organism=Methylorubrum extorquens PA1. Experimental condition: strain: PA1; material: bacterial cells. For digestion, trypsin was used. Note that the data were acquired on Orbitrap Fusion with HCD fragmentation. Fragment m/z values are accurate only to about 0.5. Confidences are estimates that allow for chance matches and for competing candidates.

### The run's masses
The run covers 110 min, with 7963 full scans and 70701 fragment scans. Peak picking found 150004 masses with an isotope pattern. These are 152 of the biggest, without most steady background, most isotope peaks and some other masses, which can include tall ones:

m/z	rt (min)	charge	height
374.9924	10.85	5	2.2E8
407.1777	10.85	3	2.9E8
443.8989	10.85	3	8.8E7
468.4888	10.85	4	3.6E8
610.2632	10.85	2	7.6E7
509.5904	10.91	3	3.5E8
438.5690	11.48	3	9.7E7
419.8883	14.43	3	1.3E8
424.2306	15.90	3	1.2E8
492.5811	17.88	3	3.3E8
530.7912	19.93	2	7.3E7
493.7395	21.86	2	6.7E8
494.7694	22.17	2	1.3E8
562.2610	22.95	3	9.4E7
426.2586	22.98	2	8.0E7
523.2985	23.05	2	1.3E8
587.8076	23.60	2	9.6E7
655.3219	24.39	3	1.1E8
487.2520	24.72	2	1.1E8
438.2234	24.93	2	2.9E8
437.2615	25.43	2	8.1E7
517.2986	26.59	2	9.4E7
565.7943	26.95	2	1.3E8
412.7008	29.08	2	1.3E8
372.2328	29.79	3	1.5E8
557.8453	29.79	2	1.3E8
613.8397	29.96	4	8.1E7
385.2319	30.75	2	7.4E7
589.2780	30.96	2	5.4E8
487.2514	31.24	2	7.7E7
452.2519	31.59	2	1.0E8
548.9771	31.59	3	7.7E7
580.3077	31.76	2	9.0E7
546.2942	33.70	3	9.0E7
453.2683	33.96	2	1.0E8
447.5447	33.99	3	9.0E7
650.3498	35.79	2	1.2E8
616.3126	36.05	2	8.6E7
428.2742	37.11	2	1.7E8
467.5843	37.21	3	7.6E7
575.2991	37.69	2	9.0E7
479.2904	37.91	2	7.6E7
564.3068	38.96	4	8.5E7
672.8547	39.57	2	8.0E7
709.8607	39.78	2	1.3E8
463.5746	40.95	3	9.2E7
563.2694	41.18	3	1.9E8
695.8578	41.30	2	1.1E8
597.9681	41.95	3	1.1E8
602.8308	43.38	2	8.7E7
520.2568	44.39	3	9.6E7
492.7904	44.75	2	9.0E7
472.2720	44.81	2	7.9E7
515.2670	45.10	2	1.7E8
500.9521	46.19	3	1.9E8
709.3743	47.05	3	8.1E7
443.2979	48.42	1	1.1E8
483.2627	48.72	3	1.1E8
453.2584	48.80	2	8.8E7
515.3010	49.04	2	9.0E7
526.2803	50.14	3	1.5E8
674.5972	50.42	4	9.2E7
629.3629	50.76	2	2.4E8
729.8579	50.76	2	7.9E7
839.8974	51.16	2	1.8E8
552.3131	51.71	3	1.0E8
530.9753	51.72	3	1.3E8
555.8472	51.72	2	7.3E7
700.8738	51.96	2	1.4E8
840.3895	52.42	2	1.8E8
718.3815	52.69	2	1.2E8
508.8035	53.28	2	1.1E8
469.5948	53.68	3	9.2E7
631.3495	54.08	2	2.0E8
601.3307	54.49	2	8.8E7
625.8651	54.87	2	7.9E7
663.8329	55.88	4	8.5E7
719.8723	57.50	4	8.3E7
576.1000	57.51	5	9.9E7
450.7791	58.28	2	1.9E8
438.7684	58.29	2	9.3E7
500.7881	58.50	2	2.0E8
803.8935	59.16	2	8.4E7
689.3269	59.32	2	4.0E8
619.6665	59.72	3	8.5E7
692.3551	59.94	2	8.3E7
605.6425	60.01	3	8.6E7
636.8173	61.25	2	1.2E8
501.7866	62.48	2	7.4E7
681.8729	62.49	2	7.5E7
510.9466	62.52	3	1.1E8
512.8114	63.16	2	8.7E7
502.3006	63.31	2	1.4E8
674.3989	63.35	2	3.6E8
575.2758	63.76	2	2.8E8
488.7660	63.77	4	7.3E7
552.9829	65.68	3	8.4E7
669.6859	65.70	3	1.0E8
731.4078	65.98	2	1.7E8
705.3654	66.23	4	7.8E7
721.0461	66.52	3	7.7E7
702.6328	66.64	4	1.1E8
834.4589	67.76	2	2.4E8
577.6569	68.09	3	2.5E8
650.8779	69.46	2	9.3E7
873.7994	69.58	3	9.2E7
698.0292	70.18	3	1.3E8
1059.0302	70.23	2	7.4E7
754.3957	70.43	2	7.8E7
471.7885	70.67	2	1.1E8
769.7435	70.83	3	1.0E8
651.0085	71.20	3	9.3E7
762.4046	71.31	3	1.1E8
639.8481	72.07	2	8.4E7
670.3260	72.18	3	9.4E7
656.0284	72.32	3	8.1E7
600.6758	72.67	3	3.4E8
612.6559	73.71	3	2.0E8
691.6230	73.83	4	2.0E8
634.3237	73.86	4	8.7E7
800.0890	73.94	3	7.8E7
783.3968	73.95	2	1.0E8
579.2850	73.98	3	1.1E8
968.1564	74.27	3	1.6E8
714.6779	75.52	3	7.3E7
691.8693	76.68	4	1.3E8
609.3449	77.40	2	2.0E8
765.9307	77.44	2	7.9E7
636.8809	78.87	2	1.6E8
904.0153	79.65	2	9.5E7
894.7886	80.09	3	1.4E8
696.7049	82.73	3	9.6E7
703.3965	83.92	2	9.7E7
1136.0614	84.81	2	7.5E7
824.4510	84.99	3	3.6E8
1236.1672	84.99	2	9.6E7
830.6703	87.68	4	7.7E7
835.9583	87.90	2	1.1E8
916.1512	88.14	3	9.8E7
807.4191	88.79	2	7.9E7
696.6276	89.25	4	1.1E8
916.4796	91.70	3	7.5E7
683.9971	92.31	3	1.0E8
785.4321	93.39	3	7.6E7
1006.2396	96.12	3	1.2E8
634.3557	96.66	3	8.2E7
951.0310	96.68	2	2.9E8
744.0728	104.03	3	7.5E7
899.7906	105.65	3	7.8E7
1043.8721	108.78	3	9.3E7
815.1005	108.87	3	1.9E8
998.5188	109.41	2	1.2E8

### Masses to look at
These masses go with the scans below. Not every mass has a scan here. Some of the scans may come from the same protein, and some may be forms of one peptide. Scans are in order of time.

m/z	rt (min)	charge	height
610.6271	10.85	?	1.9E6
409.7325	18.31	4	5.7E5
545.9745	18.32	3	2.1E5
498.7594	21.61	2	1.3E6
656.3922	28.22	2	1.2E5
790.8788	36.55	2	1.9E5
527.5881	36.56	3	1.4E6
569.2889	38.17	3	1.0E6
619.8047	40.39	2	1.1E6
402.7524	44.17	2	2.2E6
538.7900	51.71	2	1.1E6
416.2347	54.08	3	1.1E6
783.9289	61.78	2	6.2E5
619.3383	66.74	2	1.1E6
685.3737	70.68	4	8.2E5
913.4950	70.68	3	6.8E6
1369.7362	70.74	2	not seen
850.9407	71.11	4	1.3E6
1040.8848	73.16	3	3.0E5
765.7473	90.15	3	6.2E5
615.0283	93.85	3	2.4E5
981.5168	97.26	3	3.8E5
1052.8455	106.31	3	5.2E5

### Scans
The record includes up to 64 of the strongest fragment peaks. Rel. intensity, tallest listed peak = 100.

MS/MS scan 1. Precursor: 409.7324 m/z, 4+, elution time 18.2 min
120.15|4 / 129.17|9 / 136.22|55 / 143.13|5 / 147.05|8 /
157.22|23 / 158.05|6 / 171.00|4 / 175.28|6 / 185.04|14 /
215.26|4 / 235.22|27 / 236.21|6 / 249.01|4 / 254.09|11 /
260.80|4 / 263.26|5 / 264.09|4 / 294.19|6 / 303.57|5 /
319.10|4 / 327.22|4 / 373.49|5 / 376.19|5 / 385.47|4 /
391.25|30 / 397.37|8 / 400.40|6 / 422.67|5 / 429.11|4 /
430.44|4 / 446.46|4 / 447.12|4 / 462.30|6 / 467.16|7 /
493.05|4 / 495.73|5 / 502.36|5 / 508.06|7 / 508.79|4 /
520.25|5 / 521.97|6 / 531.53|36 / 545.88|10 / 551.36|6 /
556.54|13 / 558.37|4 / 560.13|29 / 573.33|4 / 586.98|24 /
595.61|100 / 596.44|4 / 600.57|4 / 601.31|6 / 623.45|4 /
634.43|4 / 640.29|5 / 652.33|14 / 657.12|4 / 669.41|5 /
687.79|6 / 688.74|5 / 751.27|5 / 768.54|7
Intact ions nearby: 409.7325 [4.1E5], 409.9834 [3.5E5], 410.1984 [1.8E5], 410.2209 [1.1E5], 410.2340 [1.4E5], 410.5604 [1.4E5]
Assignment: YVAIAGHRPDRPGVK (firm)
What each peak is: y(1)-H2O at 129.17, immonium Y at 136.22, a(2) at 235.22, b(2) at 263.26, y(4) at 400.40, y(9)++ at 531.53, y(5) at 556.54, y(10)++ at 560.13, y(11)++ at 595.61, y(12)++ at 652.33, y(7) at 768.54

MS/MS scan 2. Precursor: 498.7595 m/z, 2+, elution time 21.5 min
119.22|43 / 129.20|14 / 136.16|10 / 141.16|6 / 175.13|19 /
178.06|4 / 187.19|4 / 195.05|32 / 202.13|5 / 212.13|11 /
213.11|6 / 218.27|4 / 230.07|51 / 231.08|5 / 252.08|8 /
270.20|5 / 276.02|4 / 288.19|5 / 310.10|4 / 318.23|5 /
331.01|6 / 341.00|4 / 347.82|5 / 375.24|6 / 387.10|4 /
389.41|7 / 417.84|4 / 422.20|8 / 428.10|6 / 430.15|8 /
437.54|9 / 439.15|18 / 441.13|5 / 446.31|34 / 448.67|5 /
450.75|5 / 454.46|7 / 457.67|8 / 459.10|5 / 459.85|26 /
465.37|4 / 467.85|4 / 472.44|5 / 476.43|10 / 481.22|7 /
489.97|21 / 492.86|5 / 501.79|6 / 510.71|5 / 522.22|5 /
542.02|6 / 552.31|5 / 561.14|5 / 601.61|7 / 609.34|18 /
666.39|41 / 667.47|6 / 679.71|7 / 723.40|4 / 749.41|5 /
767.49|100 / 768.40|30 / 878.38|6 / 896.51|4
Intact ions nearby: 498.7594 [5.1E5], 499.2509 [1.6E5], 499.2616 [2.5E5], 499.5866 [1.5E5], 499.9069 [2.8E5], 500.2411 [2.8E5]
Assignment: TQTGYGTLR (firm)
What each peak is: immonium Y at 136.16, y(1) at 175.13, a(2) at 202.13, b(2)-H2O at 212.13, b(2) at 230.07, y(2)-H2O at 270.20, y(2) at 288.19, y(3) at 389.41, y(4) at 446.31, precursor-H2O++ at 489.97, y(5) at 609.34, y(6) at 666.39, y(6) isotope at 667.47, y(7)-H2O at 749.41, y(7) at 767.49, y(7) isotope at 768.40

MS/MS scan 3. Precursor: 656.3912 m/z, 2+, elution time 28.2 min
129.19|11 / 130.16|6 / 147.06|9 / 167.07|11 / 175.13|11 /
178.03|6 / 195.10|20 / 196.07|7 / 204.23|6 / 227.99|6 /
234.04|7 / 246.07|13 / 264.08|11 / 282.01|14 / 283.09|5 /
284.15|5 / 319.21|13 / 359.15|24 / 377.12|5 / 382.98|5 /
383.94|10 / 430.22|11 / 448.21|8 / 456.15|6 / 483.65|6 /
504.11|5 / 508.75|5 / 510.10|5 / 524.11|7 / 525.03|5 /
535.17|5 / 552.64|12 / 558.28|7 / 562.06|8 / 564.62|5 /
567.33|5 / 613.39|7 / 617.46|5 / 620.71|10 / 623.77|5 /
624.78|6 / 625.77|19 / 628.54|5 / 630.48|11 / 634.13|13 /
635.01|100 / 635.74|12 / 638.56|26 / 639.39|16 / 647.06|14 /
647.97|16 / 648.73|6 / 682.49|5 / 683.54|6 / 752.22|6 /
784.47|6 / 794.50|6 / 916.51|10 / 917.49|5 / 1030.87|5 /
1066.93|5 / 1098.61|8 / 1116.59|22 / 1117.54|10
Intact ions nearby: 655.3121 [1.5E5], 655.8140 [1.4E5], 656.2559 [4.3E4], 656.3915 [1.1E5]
Assignment: [Carbamyl]-RIAGLKPGTEVK (speculative)
What each peak is: y(1) at 147.06, y(2) at 246.07, b(3) at 383.94, y(6)-NH3 at 613.39, y(6) at 630.48, precursor-H2O++ at 647.06, b(6) at 682.49

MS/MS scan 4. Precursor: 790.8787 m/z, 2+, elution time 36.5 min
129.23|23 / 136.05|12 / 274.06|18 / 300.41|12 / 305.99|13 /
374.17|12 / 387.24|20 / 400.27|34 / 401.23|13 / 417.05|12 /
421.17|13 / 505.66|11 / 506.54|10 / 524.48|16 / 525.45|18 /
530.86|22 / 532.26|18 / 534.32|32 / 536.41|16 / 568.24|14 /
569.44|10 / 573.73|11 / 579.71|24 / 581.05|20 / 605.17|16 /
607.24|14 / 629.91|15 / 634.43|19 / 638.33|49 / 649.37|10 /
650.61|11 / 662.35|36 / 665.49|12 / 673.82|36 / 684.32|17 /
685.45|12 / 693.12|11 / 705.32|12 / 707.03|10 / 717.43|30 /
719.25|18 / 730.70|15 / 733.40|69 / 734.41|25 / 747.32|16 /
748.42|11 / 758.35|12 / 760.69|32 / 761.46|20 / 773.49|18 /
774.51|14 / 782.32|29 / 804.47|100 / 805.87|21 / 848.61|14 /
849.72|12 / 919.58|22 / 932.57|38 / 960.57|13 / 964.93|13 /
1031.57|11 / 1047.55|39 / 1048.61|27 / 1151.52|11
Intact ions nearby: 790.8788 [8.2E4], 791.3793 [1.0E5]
Assignment: FSADLDKAAGAC[Carbamidomethyl]AAGR (firm)
What each peak is: y(4) at 374.17, b(4) at 421.17, y(11)++ or b(11)++ at 524.48, y(5) or b(5) at 534.32, y(12)++ at 581.05, y(13)++ at 638.33, b(6) at 649.37, y(7) at 662.35, y(14)++ at 673.82, y(15)++ at 717.43, y(8) at 733.40, y(8) isotope at 734.41, y(9) at 804.47, b(8) at 848.61, b(9) at 919.58, y(10) at 932.57, y(11) at 1047.55, y(11) isotope at 1048.61

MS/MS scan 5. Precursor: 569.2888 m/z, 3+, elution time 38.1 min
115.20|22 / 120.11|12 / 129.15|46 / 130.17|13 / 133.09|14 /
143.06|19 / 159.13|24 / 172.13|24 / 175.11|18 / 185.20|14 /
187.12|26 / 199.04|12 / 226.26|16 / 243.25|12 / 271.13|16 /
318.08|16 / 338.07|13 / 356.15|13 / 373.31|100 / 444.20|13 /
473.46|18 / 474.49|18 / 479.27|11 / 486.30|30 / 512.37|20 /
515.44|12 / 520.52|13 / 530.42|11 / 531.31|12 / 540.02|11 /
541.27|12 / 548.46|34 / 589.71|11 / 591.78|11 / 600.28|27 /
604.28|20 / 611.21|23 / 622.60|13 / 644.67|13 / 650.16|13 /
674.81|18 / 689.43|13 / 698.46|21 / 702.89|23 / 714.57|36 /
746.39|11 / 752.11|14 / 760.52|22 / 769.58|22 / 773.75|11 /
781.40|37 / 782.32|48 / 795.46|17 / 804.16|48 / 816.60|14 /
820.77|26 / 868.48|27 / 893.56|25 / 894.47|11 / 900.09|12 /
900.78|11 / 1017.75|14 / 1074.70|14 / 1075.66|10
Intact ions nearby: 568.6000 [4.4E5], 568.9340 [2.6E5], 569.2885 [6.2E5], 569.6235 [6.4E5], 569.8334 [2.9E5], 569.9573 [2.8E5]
Assignment: VSDSDKGGFVNNIPTR (firm)
What each peak is: immonium F at 120.11, a(2) at 159.13, y(1) at 175.11, b(2) at 187.12, y(3) at 373.31, y(4) at 486.30, y(5) at 600.28, b(12)++ at 611.21, b(7) at 689.43, y(13)++ at 702.89, y(6) at 714.57, b(8) at 746.39, y(14)++ at 760.52, y(15)++ at 804.16, b(9) at 893.56, b(9) isotope at 894.47, y(9) at 1017.75, y(10) at 1074.70, y(10) isotope at 1075.66

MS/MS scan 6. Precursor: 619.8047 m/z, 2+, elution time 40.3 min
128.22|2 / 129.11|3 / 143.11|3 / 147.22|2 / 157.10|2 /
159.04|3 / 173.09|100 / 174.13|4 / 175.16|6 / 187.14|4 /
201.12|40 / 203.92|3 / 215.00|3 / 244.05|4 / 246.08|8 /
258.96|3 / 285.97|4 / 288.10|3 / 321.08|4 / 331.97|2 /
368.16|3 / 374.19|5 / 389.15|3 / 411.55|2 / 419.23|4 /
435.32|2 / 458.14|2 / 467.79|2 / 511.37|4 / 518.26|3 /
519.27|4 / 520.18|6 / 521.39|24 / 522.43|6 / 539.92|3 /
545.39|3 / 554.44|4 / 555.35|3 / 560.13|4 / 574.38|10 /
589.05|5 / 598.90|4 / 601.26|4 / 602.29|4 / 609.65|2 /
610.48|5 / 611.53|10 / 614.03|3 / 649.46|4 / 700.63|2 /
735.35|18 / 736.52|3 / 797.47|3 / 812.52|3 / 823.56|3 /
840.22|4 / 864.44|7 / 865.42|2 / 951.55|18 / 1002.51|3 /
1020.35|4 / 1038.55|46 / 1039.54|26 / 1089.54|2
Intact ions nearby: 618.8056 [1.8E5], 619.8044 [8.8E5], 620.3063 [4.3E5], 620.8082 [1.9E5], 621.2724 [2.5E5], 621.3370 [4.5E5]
Assignment: TVSSEDVFQAR (firm)
What each peak is: y(1)-H2O at 157.10, a(2) at 173.09, y(1) at 175.16, b(2) at 201.12, y(2) at 246.08, b(3) at 288.10, y(3) at 374.19, y(4) at 521.39, y(4) isotope at 522.43, b(6)-H2O at 601.26, precursor-NH3++ at 611.53, y(6) at 735.35, y(6) isotope at 736.52, y(7) at 864.44, b(8) at 865.42, y(8) at 951.55, y(9) at 1038.55, y(9) isotope at 1039.54

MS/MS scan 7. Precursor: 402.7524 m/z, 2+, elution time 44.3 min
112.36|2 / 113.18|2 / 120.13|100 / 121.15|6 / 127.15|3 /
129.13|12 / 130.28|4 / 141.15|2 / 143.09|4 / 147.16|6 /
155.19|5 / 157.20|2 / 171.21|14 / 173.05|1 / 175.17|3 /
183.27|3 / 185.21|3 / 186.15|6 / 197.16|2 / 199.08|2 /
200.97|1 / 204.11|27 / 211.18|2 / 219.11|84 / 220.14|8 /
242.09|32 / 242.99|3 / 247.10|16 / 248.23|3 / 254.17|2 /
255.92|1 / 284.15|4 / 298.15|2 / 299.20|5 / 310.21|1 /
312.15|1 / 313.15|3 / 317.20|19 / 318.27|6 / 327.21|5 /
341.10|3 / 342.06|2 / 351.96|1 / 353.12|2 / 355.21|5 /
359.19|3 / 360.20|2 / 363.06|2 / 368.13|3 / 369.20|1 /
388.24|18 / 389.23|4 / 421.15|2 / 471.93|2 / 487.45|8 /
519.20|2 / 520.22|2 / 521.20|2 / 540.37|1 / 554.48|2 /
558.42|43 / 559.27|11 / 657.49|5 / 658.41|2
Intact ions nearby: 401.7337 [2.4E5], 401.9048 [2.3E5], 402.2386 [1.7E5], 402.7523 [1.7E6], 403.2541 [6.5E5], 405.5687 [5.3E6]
Assignment: FVAVALGK (firm)
What each peak is: y(1)-H2O at 129.13, y(1) at 147.16, y(2) at 204.11, a(2) at 219.11, b(2) at 247.10, y(3)-H2O at 299.20, y(3) at 317.20, y(4) at 388.24, y(4) isotope at 389.23, y(5) at 487.45, y(6) at 558.42, y(6) isotope at 559.27, y(7) at 657.49

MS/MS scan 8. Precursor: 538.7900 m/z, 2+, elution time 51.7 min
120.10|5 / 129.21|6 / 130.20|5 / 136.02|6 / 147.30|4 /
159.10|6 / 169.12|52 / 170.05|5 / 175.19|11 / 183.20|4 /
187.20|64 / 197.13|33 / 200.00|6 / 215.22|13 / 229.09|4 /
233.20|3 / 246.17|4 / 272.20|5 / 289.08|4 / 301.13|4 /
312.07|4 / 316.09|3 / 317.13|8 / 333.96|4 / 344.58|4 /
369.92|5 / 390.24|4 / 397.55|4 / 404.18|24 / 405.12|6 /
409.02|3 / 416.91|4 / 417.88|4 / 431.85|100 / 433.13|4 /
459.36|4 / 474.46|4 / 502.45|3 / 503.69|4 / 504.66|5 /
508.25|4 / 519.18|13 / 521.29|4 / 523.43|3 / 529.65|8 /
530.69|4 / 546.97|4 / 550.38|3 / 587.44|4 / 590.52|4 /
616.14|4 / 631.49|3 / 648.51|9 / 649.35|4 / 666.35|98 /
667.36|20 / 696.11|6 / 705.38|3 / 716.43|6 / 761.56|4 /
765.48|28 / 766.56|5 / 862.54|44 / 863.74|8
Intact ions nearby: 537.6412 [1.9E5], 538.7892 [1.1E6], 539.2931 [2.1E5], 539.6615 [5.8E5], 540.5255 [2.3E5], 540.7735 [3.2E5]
Assignment: TLPVFDGATR (good)
What each peak is: immonium F at 120.10, y(1) at 175.19, a(2) at 187.20, b(2)-H2O at 197.13, b(2) at 215.22, y(4) at 404.18, y(4) isotope at 405.12, y(8)++ at 431.85, y(5) at 519.18, y(6) at 666.35, y(6) isotope at 667.36, y(7) at 765.48, y(7) isotope at 766.56, y(8) at 862.54, y(8) isotope at 863.74

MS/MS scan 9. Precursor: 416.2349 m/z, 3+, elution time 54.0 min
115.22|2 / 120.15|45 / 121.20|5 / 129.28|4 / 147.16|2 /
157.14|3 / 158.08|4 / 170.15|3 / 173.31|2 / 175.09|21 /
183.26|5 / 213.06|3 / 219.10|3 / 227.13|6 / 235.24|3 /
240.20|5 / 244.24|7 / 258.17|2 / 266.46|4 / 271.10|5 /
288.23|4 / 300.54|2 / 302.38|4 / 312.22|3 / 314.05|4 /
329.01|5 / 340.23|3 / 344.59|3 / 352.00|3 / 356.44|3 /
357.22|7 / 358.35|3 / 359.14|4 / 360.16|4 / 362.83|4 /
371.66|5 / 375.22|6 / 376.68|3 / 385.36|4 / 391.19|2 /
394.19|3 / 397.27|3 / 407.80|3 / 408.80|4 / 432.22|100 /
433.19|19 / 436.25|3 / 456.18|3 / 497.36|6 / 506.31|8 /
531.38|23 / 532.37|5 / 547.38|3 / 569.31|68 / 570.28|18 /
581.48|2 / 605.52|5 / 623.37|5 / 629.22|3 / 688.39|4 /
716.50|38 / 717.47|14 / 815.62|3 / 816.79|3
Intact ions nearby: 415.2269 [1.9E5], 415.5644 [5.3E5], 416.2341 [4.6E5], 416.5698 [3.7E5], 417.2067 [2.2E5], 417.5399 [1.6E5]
Assignment: SRLPDFVGSLR (firm)
What each peak is: immonium F at 120.15, y(1)-H2O at 157.14, y(1)-NH3 at 158.08, y(1) at 175.09, b(2)-NH3 at 227.13, y(2) at 288.23, y(3) at 375.22, y(7)++ at 397.27, y(4) at 432.22, y(4) isotope at 433.19, b(4)-H2O at 436.25, y(5) at 531.38, y(5) isotope at 532.37, b(5) at 569.31, b(5) isotope at 570.28, b(6) at 716.50, b(6) isotope at 717.47

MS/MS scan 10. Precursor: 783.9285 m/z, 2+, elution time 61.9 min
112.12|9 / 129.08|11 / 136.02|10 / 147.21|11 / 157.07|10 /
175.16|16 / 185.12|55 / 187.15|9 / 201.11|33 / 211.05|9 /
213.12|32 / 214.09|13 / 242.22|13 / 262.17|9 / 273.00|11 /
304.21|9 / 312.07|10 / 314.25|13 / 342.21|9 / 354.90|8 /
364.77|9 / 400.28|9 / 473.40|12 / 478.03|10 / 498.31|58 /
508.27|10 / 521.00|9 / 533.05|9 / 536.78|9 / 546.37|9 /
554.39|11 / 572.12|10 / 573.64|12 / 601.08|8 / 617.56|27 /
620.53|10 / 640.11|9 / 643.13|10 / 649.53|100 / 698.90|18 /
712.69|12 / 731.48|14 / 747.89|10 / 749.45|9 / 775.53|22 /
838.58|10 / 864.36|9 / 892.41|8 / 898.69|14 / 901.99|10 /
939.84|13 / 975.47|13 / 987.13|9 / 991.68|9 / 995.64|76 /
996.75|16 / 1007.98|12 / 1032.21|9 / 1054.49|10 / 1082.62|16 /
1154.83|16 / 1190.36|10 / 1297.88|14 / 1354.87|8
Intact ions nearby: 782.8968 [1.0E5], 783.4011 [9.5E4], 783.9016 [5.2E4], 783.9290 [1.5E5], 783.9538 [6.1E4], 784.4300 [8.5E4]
Assignment: LVTGNSPPLAALEER (firm)
What each peak is: y(1)-H2O at 157.07, y(1) at 175.16, a(2) at 185.12, b(2) at 213.12, y(2) at 304.21, b(3) at 314.25, y(9)++ at 498.31, y(4) at 546.37, b(6)-H2O at 554.39, b(8)-NH3 at 749.45, y(9) at 995.64, y(9) isotope at 996.75, y(10) at 1082.62, y(13) at 1354.87

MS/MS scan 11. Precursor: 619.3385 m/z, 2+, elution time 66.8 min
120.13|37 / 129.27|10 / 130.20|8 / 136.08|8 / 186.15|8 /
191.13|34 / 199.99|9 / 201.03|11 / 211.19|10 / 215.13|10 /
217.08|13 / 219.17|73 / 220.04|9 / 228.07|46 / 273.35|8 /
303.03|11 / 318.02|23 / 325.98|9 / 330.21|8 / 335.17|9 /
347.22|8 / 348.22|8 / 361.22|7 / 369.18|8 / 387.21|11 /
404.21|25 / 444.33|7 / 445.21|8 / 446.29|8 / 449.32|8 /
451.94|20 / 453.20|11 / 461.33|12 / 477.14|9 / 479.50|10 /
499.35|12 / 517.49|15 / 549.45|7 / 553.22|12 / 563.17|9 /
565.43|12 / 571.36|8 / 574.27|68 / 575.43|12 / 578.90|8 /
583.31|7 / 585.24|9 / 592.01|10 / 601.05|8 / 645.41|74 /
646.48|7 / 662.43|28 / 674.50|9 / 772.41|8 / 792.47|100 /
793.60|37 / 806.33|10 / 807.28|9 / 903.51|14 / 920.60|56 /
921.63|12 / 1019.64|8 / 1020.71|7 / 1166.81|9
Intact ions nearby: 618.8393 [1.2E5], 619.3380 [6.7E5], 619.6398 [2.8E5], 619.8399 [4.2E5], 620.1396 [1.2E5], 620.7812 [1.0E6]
Assignment: AFVQFAGLTAGR (firm)
What each peak is: immonium F at 120.13, a(2) at 191.13, b(2)-H2O at 201.03, y(2)-NH3 at 215.13, b(2) at 219.17, y(3) at 303.03, b(3) at 318.02, y(4)-NH3 at 387.21, y(4) at 404.21, b(4) at 446.29, y(5)-H2O at 499.35, y(5) at 517.49, a(5) at 565.43, y(6) at 574.27, y(7) at 645.41, y(8) at 792.47, y(8) isotope at 793.60, y(9)-NH3 at 903.51, y(9) at 920.60, y(9) isotope at 921.63, y(10) at 1019.64, y(11) at 1166.81

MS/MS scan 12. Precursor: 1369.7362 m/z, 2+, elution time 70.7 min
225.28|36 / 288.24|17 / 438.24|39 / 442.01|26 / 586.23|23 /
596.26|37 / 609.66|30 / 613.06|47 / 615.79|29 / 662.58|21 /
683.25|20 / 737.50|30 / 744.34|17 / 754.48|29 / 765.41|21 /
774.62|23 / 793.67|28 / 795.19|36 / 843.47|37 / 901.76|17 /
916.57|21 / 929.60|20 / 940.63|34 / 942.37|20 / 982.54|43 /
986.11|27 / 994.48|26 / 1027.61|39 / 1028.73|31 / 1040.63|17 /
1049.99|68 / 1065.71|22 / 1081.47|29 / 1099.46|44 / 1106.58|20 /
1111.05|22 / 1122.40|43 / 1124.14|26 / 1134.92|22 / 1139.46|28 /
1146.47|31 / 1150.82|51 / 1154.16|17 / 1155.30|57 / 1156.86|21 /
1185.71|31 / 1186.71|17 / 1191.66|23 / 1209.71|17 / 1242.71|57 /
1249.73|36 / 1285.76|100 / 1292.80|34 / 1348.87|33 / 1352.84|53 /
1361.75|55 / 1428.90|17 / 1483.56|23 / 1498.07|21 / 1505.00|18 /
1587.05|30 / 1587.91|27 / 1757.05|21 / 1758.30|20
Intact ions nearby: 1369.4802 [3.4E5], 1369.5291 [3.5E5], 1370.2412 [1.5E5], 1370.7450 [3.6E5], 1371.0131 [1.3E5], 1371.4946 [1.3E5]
Assignment: GIAQGDVILDVAGTSVSKPSEVQAQIR (firm)
What each peak is: y(2) at 288.24, b(8) at 754.48, y(14)++ at 765.41, y(7) at 843.47, b(10) at 982.54, y(9) at 1027.61, y(9) isotope at 1028.73, y(20)-H2O++ at 1040.63, y(20)++ at 1049.99, b(11) at 1081.47, y(21)++ at 1099.46, y(22)++ at 1156.86, b(13)-H2O at 1191.66, b(13) at 1209.71, y(11) at 1242.71, y(13) at 1428.90, y(15) at 1587.05, y(15) isotope at 1587.91, y(17) at 1757.05

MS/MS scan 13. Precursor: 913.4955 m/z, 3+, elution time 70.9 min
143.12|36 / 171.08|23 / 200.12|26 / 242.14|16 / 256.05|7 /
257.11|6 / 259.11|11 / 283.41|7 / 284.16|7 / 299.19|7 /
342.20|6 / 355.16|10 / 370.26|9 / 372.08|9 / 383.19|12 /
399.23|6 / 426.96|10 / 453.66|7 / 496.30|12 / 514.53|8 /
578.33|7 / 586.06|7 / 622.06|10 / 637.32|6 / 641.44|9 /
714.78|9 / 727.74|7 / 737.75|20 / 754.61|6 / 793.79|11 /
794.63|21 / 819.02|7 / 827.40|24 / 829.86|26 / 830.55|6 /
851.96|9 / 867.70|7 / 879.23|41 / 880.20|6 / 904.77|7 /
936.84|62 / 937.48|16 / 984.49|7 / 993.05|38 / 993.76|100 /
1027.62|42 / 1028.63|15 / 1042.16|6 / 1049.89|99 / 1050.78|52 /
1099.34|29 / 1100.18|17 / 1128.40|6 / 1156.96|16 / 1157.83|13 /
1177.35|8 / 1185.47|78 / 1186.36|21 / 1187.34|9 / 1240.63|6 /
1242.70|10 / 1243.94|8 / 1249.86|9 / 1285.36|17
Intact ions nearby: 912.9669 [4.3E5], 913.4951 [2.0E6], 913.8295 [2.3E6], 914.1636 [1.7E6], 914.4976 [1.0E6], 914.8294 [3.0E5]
Same neutral mass as scan 12, in a different charge state and at about the same time. Shared peaks include scan 12's b(8), y(9), y(11), y(20)++, y(21)++ and y(22)++.
Assignment: GIAQGDVILDVAGTSVSKPSEVQAQIR (firm)
What each peak is: a(2) at 143.12, b(2) at 171.08, b(3) at 242.14, a(4) at 342.20, b(4) at 370.26, y(9)++ at 514.53, y(10)++ at 578.33, y(11)++ at 622.06, b(7) at 641.44, y(13)++ at 714.78, b(8) at 754.61, y(15)++ at 793.79, y(16)++ at 829.86, b(9) at 867.70, y(17)++ at 879.23, y(18)++ at 936.84, y(19)++ at 993.05, y(9) at 1027.62, y(9) isotope at 1028.63, y(20)++ at 1049.89, y(21)++ at 1099.34, y(22)++ at 1156.96, y(23)++ at 1185.47, y(11) at 1242.70

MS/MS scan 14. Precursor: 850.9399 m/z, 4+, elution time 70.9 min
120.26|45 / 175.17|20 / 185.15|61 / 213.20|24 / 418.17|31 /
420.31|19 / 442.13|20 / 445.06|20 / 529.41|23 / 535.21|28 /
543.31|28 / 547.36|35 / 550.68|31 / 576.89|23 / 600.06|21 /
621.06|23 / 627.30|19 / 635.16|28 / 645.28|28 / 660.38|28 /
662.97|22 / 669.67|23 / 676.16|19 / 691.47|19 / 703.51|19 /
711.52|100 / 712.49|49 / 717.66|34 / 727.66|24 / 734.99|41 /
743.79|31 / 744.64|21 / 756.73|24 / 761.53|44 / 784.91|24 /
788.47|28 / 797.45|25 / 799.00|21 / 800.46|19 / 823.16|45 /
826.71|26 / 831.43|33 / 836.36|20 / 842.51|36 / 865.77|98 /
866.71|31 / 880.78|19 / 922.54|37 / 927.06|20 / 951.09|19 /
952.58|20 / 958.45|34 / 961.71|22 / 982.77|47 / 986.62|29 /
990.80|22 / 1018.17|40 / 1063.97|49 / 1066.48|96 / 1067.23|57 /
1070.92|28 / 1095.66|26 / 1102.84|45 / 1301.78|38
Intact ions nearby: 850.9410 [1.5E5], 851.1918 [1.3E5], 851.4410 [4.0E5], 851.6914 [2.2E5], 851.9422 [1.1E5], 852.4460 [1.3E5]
Assignment: LVGGRPAGDVFEAPAFEEEKPGVSSLTIEGSVR (firm)
What each peak is: immonium F at 120.26, y(1) at 175.17, a(2) at 185.15, b(2) at 213.20, y(4) at 418.17, y(5)-H2O at 529.41, b(11)++ at 535.21, y(5) at 547.36, b(12)++ at 600.06, y(6) at 660.38, b(8)-NH3 at 691.47, y(20)+++ at 711.52, y(7) at 761.53, b(10) at 922.54, b(28)+++ at 952.58, y(9) at 961.71, y(18)++ at 982.77, b(19)++ at 986.62, y(19)++ at 1018.17, y(31)+++ at 1063.97, y(20)++ at 1066.48, y(13) at 1301.78

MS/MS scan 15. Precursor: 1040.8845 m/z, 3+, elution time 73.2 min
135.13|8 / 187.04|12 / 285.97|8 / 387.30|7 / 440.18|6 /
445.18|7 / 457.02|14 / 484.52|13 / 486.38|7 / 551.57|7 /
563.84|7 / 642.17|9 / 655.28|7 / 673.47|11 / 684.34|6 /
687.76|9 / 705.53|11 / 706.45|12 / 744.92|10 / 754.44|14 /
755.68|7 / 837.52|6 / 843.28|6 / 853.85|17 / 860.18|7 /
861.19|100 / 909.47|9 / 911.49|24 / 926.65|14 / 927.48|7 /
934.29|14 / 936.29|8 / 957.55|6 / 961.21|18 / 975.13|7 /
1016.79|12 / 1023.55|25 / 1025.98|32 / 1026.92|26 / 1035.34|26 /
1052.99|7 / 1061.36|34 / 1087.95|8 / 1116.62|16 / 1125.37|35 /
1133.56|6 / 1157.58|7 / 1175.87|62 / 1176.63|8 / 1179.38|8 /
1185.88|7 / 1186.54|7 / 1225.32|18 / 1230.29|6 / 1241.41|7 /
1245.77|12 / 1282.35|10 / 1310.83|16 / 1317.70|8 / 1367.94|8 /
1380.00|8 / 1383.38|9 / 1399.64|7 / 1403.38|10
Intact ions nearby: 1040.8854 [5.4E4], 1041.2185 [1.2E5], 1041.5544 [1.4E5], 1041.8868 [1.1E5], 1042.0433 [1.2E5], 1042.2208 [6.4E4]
Assignment: MALANGNVTQAEVTPPLLDTGDRVPVTAAAK (good)
What each peak is: b(4) at 387.30, y(9)++ at 457.02, b(7)-NH3 at 655.28, y(20)+++ at 684.34, b(8)-NH3 at 754.44, y(17)++ at 861.19, y(19)++ at 961.21, y(20)-H2O++ at 1016.79, y(20)++ at 1025.98, y(21)++ at 1061.36, y(22)++ at 1125.37, y(23)++ at 1175.87, y(12) at 1185.88, y(24)++ at 1225.32, y(25)++ at 1282.35, y(26)++ at 1310.83, y(27)++ at 1367.94, y(28)++ at 1403.38

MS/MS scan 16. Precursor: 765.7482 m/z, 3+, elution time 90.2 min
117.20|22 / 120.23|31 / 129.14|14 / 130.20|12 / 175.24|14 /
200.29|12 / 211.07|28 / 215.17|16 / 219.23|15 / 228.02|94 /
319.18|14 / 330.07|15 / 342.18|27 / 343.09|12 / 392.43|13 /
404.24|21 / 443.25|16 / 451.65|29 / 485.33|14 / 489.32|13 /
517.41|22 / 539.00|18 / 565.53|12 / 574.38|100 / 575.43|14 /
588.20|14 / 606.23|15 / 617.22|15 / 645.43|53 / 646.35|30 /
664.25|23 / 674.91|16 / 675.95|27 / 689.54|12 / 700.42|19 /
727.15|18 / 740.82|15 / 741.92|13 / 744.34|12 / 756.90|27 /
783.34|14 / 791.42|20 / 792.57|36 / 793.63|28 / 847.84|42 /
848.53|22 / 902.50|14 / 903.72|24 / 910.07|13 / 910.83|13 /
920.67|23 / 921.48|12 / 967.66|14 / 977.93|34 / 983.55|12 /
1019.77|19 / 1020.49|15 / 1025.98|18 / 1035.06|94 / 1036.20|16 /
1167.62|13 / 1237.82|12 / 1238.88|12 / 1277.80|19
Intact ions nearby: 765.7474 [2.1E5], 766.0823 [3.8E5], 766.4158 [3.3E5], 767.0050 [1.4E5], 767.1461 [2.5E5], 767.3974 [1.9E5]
Compared with scan 11, this peptide measures about 1057.56 Da heavier. Recurring here: that scan's y(4), y(5), y(6), y(7), y(8), y(9) and y(10).
Assignment: VQNFINVDKAFVQFAGLTAGR (firm)
What each peak is: immonium F at 120.23, y(1) at 175.24, a(2) at 200.29, b(2)-NH3 at 211.07, y(2)-NH3 at 215.17, b(2) at 228.02, b(3) at 342.18, y(4) at 404.24, b(4) at 489.32, y(5) at 517.41, b(10)++ or y(16)+++ at 565.53, y(6) at 574.38, y(6) isotope at 575.43, y(7) at 645.43, y(14)++ at 740.82, y(8) at 792.57, y(16)++ at 847.84, y(9)-H2O or a(8) at 902.50, y(9) at 920.67, y(9) isotope at 921.48, y(18)++ at 977.93, y(10) at 1019.77, y(12) at 1237.82

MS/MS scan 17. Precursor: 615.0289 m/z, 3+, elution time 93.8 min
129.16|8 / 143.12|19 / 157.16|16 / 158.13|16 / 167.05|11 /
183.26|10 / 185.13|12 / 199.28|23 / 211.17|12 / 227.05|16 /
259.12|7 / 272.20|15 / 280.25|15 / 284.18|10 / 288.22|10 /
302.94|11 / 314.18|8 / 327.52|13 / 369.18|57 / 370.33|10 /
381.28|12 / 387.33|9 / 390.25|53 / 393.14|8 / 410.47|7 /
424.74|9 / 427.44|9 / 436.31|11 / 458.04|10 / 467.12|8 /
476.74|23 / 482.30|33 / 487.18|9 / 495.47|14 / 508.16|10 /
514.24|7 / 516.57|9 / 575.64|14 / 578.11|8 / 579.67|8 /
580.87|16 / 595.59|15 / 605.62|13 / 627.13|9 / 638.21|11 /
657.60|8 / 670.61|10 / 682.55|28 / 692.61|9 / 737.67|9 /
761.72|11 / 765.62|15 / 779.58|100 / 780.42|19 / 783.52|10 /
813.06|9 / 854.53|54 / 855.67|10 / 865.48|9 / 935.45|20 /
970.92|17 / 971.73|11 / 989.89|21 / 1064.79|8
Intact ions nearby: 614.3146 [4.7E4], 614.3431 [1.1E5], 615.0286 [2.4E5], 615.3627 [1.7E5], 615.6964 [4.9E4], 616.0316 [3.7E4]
Assignment: ILGIEGAEAPLPSLLPPR (firm)
What each peak is: y(1)-H2O at 157.16, y(1)-NH3 at 158.13, y(3)++ at 185.13, a(2) or b(4)++ at 199.28, b(2) at 227.05, y(2) at 272.20, b(3) at 284.18, y(3) at 369.18, y(3) isotope at 370.33, y(7)++ at 390.25, y(4) at 482.30, y(9)++ at 495.47, y(5) or y(11)++ at 595.59, y(6) at 682.55, y(7) at 779.58, b(8) at 783.52, b(9) at 854.53, b(9) isotope at 855.67, y(17)++ at 865.48, b(11) at 1064.79

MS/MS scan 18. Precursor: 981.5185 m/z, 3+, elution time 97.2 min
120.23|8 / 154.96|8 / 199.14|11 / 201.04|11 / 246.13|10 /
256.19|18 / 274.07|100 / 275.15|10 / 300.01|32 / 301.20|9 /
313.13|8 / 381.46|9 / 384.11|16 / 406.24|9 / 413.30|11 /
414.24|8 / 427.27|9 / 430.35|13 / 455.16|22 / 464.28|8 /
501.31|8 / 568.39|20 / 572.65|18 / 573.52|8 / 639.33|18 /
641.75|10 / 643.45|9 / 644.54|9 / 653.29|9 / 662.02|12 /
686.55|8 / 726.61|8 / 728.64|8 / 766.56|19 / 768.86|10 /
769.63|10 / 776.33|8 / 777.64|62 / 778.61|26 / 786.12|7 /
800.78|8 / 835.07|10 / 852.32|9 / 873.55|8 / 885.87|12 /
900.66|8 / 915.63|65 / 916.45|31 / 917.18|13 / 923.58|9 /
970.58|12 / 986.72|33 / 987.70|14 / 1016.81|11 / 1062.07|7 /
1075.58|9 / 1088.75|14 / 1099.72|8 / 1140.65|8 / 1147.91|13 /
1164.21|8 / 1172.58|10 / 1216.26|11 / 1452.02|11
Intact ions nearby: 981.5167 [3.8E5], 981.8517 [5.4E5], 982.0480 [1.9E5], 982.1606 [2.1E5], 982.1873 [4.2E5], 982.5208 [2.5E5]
Assignment: DINTGGFIAGSSIGVPGTGAALAGNTAAALAAR (good)
What each peak is: immonium F at 120.23, y(2) at 246.13, y(4)-NH3 at 413.30, b(4)-NH3 at 427.27, y(4) at 430.35, b(5) or y(5) at 501.31, y(6) at 572.65, y(6) isotope at 573.52, y(7) at 643.45, y(8)-H2O at 726.61, y(18)++ at 777.64, y(10) at 915.63, y(10) isotope at 916.45, y(11) at 986.72, y(11) isotope at 987.70, y(12) at 1099.72

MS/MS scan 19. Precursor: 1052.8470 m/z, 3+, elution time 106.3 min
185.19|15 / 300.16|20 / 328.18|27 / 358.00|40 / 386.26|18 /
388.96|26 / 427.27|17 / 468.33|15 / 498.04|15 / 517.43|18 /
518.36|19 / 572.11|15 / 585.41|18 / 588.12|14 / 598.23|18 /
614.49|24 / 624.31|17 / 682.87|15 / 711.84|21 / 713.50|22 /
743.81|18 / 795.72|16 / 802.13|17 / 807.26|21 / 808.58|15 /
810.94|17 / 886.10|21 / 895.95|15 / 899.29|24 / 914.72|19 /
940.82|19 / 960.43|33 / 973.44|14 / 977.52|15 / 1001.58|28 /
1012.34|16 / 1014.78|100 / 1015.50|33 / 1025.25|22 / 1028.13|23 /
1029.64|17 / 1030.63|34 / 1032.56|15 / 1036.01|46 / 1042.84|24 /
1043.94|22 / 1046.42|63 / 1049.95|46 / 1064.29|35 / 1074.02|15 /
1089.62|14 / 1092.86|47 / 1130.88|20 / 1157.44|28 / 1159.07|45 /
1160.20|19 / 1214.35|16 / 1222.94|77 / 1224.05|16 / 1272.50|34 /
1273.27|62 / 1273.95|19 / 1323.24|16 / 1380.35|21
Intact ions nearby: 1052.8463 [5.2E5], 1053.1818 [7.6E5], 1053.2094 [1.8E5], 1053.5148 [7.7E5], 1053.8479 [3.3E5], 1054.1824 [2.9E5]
Assignment: VLDASQVMEGVPEMIHDIQVEATFPDGTK (good)
What each peak is: a(2) at 185.19, a(3) at 300.16, b(3) at 328.18, b(5)-H2O at 468.33, y(5) at 517.43, b(6) at 614.49, b(7) at 713.50, b(14)++ at 743.81, b(9) at 973.44, y(18)++ at 1014.78, b(10) at 1030.63, y(19)++ at 1064.29, y(20)++ at 1092.86, y(21)++ at 1157.44, y(22)++ at 1222.94, y(23)++ at 1272.50

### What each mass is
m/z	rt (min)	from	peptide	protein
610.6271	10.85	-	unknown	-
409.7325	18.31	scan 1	YVAIAGHRPDRPGVK	DUF3108 domain-containing protein (A0AAX3WG61)
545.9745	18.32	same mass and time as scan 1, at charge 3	YVAIAGHRPDRPGVK	DUF3108 domain-containing protein (A0AAX3WG61)
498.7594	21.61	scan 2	TQTGYGTLR	Porin (A0A1P8QSD2)
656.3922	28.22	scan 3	[Carbamyl]-RIAGLKPGTEVK (only a guess)	degP, if the peptide is right
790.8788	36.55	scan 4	FSADLDKAAGAC[Carbamidomethyl]AAGR	Lipoprotein (B7KQH5)
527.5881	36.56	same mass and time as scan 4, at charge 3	FSADLDKAAGAC[Carbamidomethyl]AAGR	Lipoprotein (B7KQH5)
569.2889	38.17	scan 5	VSDSDKGGFVNNIPTR	Porin (A0A1P8QSD2)
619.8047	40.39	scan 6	TVSSEDVFQAR	Porin (A0A1P8QSD2)
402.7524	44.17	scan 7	FVAVALGK	degP
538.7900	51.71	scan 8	TLPVFDGATR	DUF3108 domain-containing protein (A0AAX3WG61)
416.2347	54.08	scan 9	SRLPDFVGSLR	Porin (A0A1P8QSD2)
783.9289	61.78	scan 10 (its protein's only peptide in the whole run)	LVTGNSPPLAALEER	Mext_0857 (or a close relative) (rests on one peptide)
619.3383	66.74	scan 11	AFVQFAGLTAGR	Porin (A0A1P8QSD2)
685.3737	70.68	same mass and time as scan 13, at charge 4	GIAQGDVILDVAGTSVSKPSEVQAQIR	degP
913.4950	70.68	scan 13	GIAQGDVILDVAGTSVSKPSEVQAQIR	degP
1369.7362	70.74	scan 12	GIAQGDVILDVAGTSVSKPSEVQAQIR	degP
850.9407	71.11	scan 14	LVGGRPAGDVFEAPAFEEEKPGVSSLTIEGSVR	minC
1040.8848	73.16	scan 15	MALANGNVTQAEVTPPLLDTGDRVPVTAAAK	DUF3108 domain-containing protein (A0AAX3WG61)
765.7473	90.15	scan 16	VQNFINVDKAFVQFAGLTAGR	Porin (A0A1P8QSD2)
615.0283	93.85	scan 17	ILGIEGAEAPLPSLLPPR	minC
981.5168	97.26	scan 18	DINTGGFIAGSSIGVPGTGAALAGNTAAALAAR	Porin (A0A1P8QSD2)
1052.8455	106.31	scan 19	VLDASQVMEGVPEMIHDIQVEATFPDGTK	ureB

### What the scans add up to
- Scans 1, 8 and 15: 3 peptides of DUF3108 domain-containing protein (KEC54_25315, A0AAX3WG61, Methylorubrum extorquens). These scans cover residues 119-149, 178-187 and 216-230 of its 298 residues.
- Scans 2, 5, 6, 9, 11, 16 and 18: 7 peptides of Porin (KEC54_17605, A0A1P8QSD2, Methylorubrum extorquens). These scans cover residues 98-106, 145-165, 270-280, 296-328 and 520-546 of its 553 residues.
- Scans 7, 12 and 13: 2 peptides of Probable periplasmic serine endoprotease DegP-like (degP, A0A1P8QMN7, Methylorubrum extorquens). These scans cover residues 444-470 and 493-500 of its 503 residues. Scan 3 may belong here too.
- Scans 14 and 17: 2 peptides of Probable septum site-determining protein MinC (minC, A0AAX3WMT2, Methylorubrum extorquens). These scans cover residues 80-130 of its 228 residues.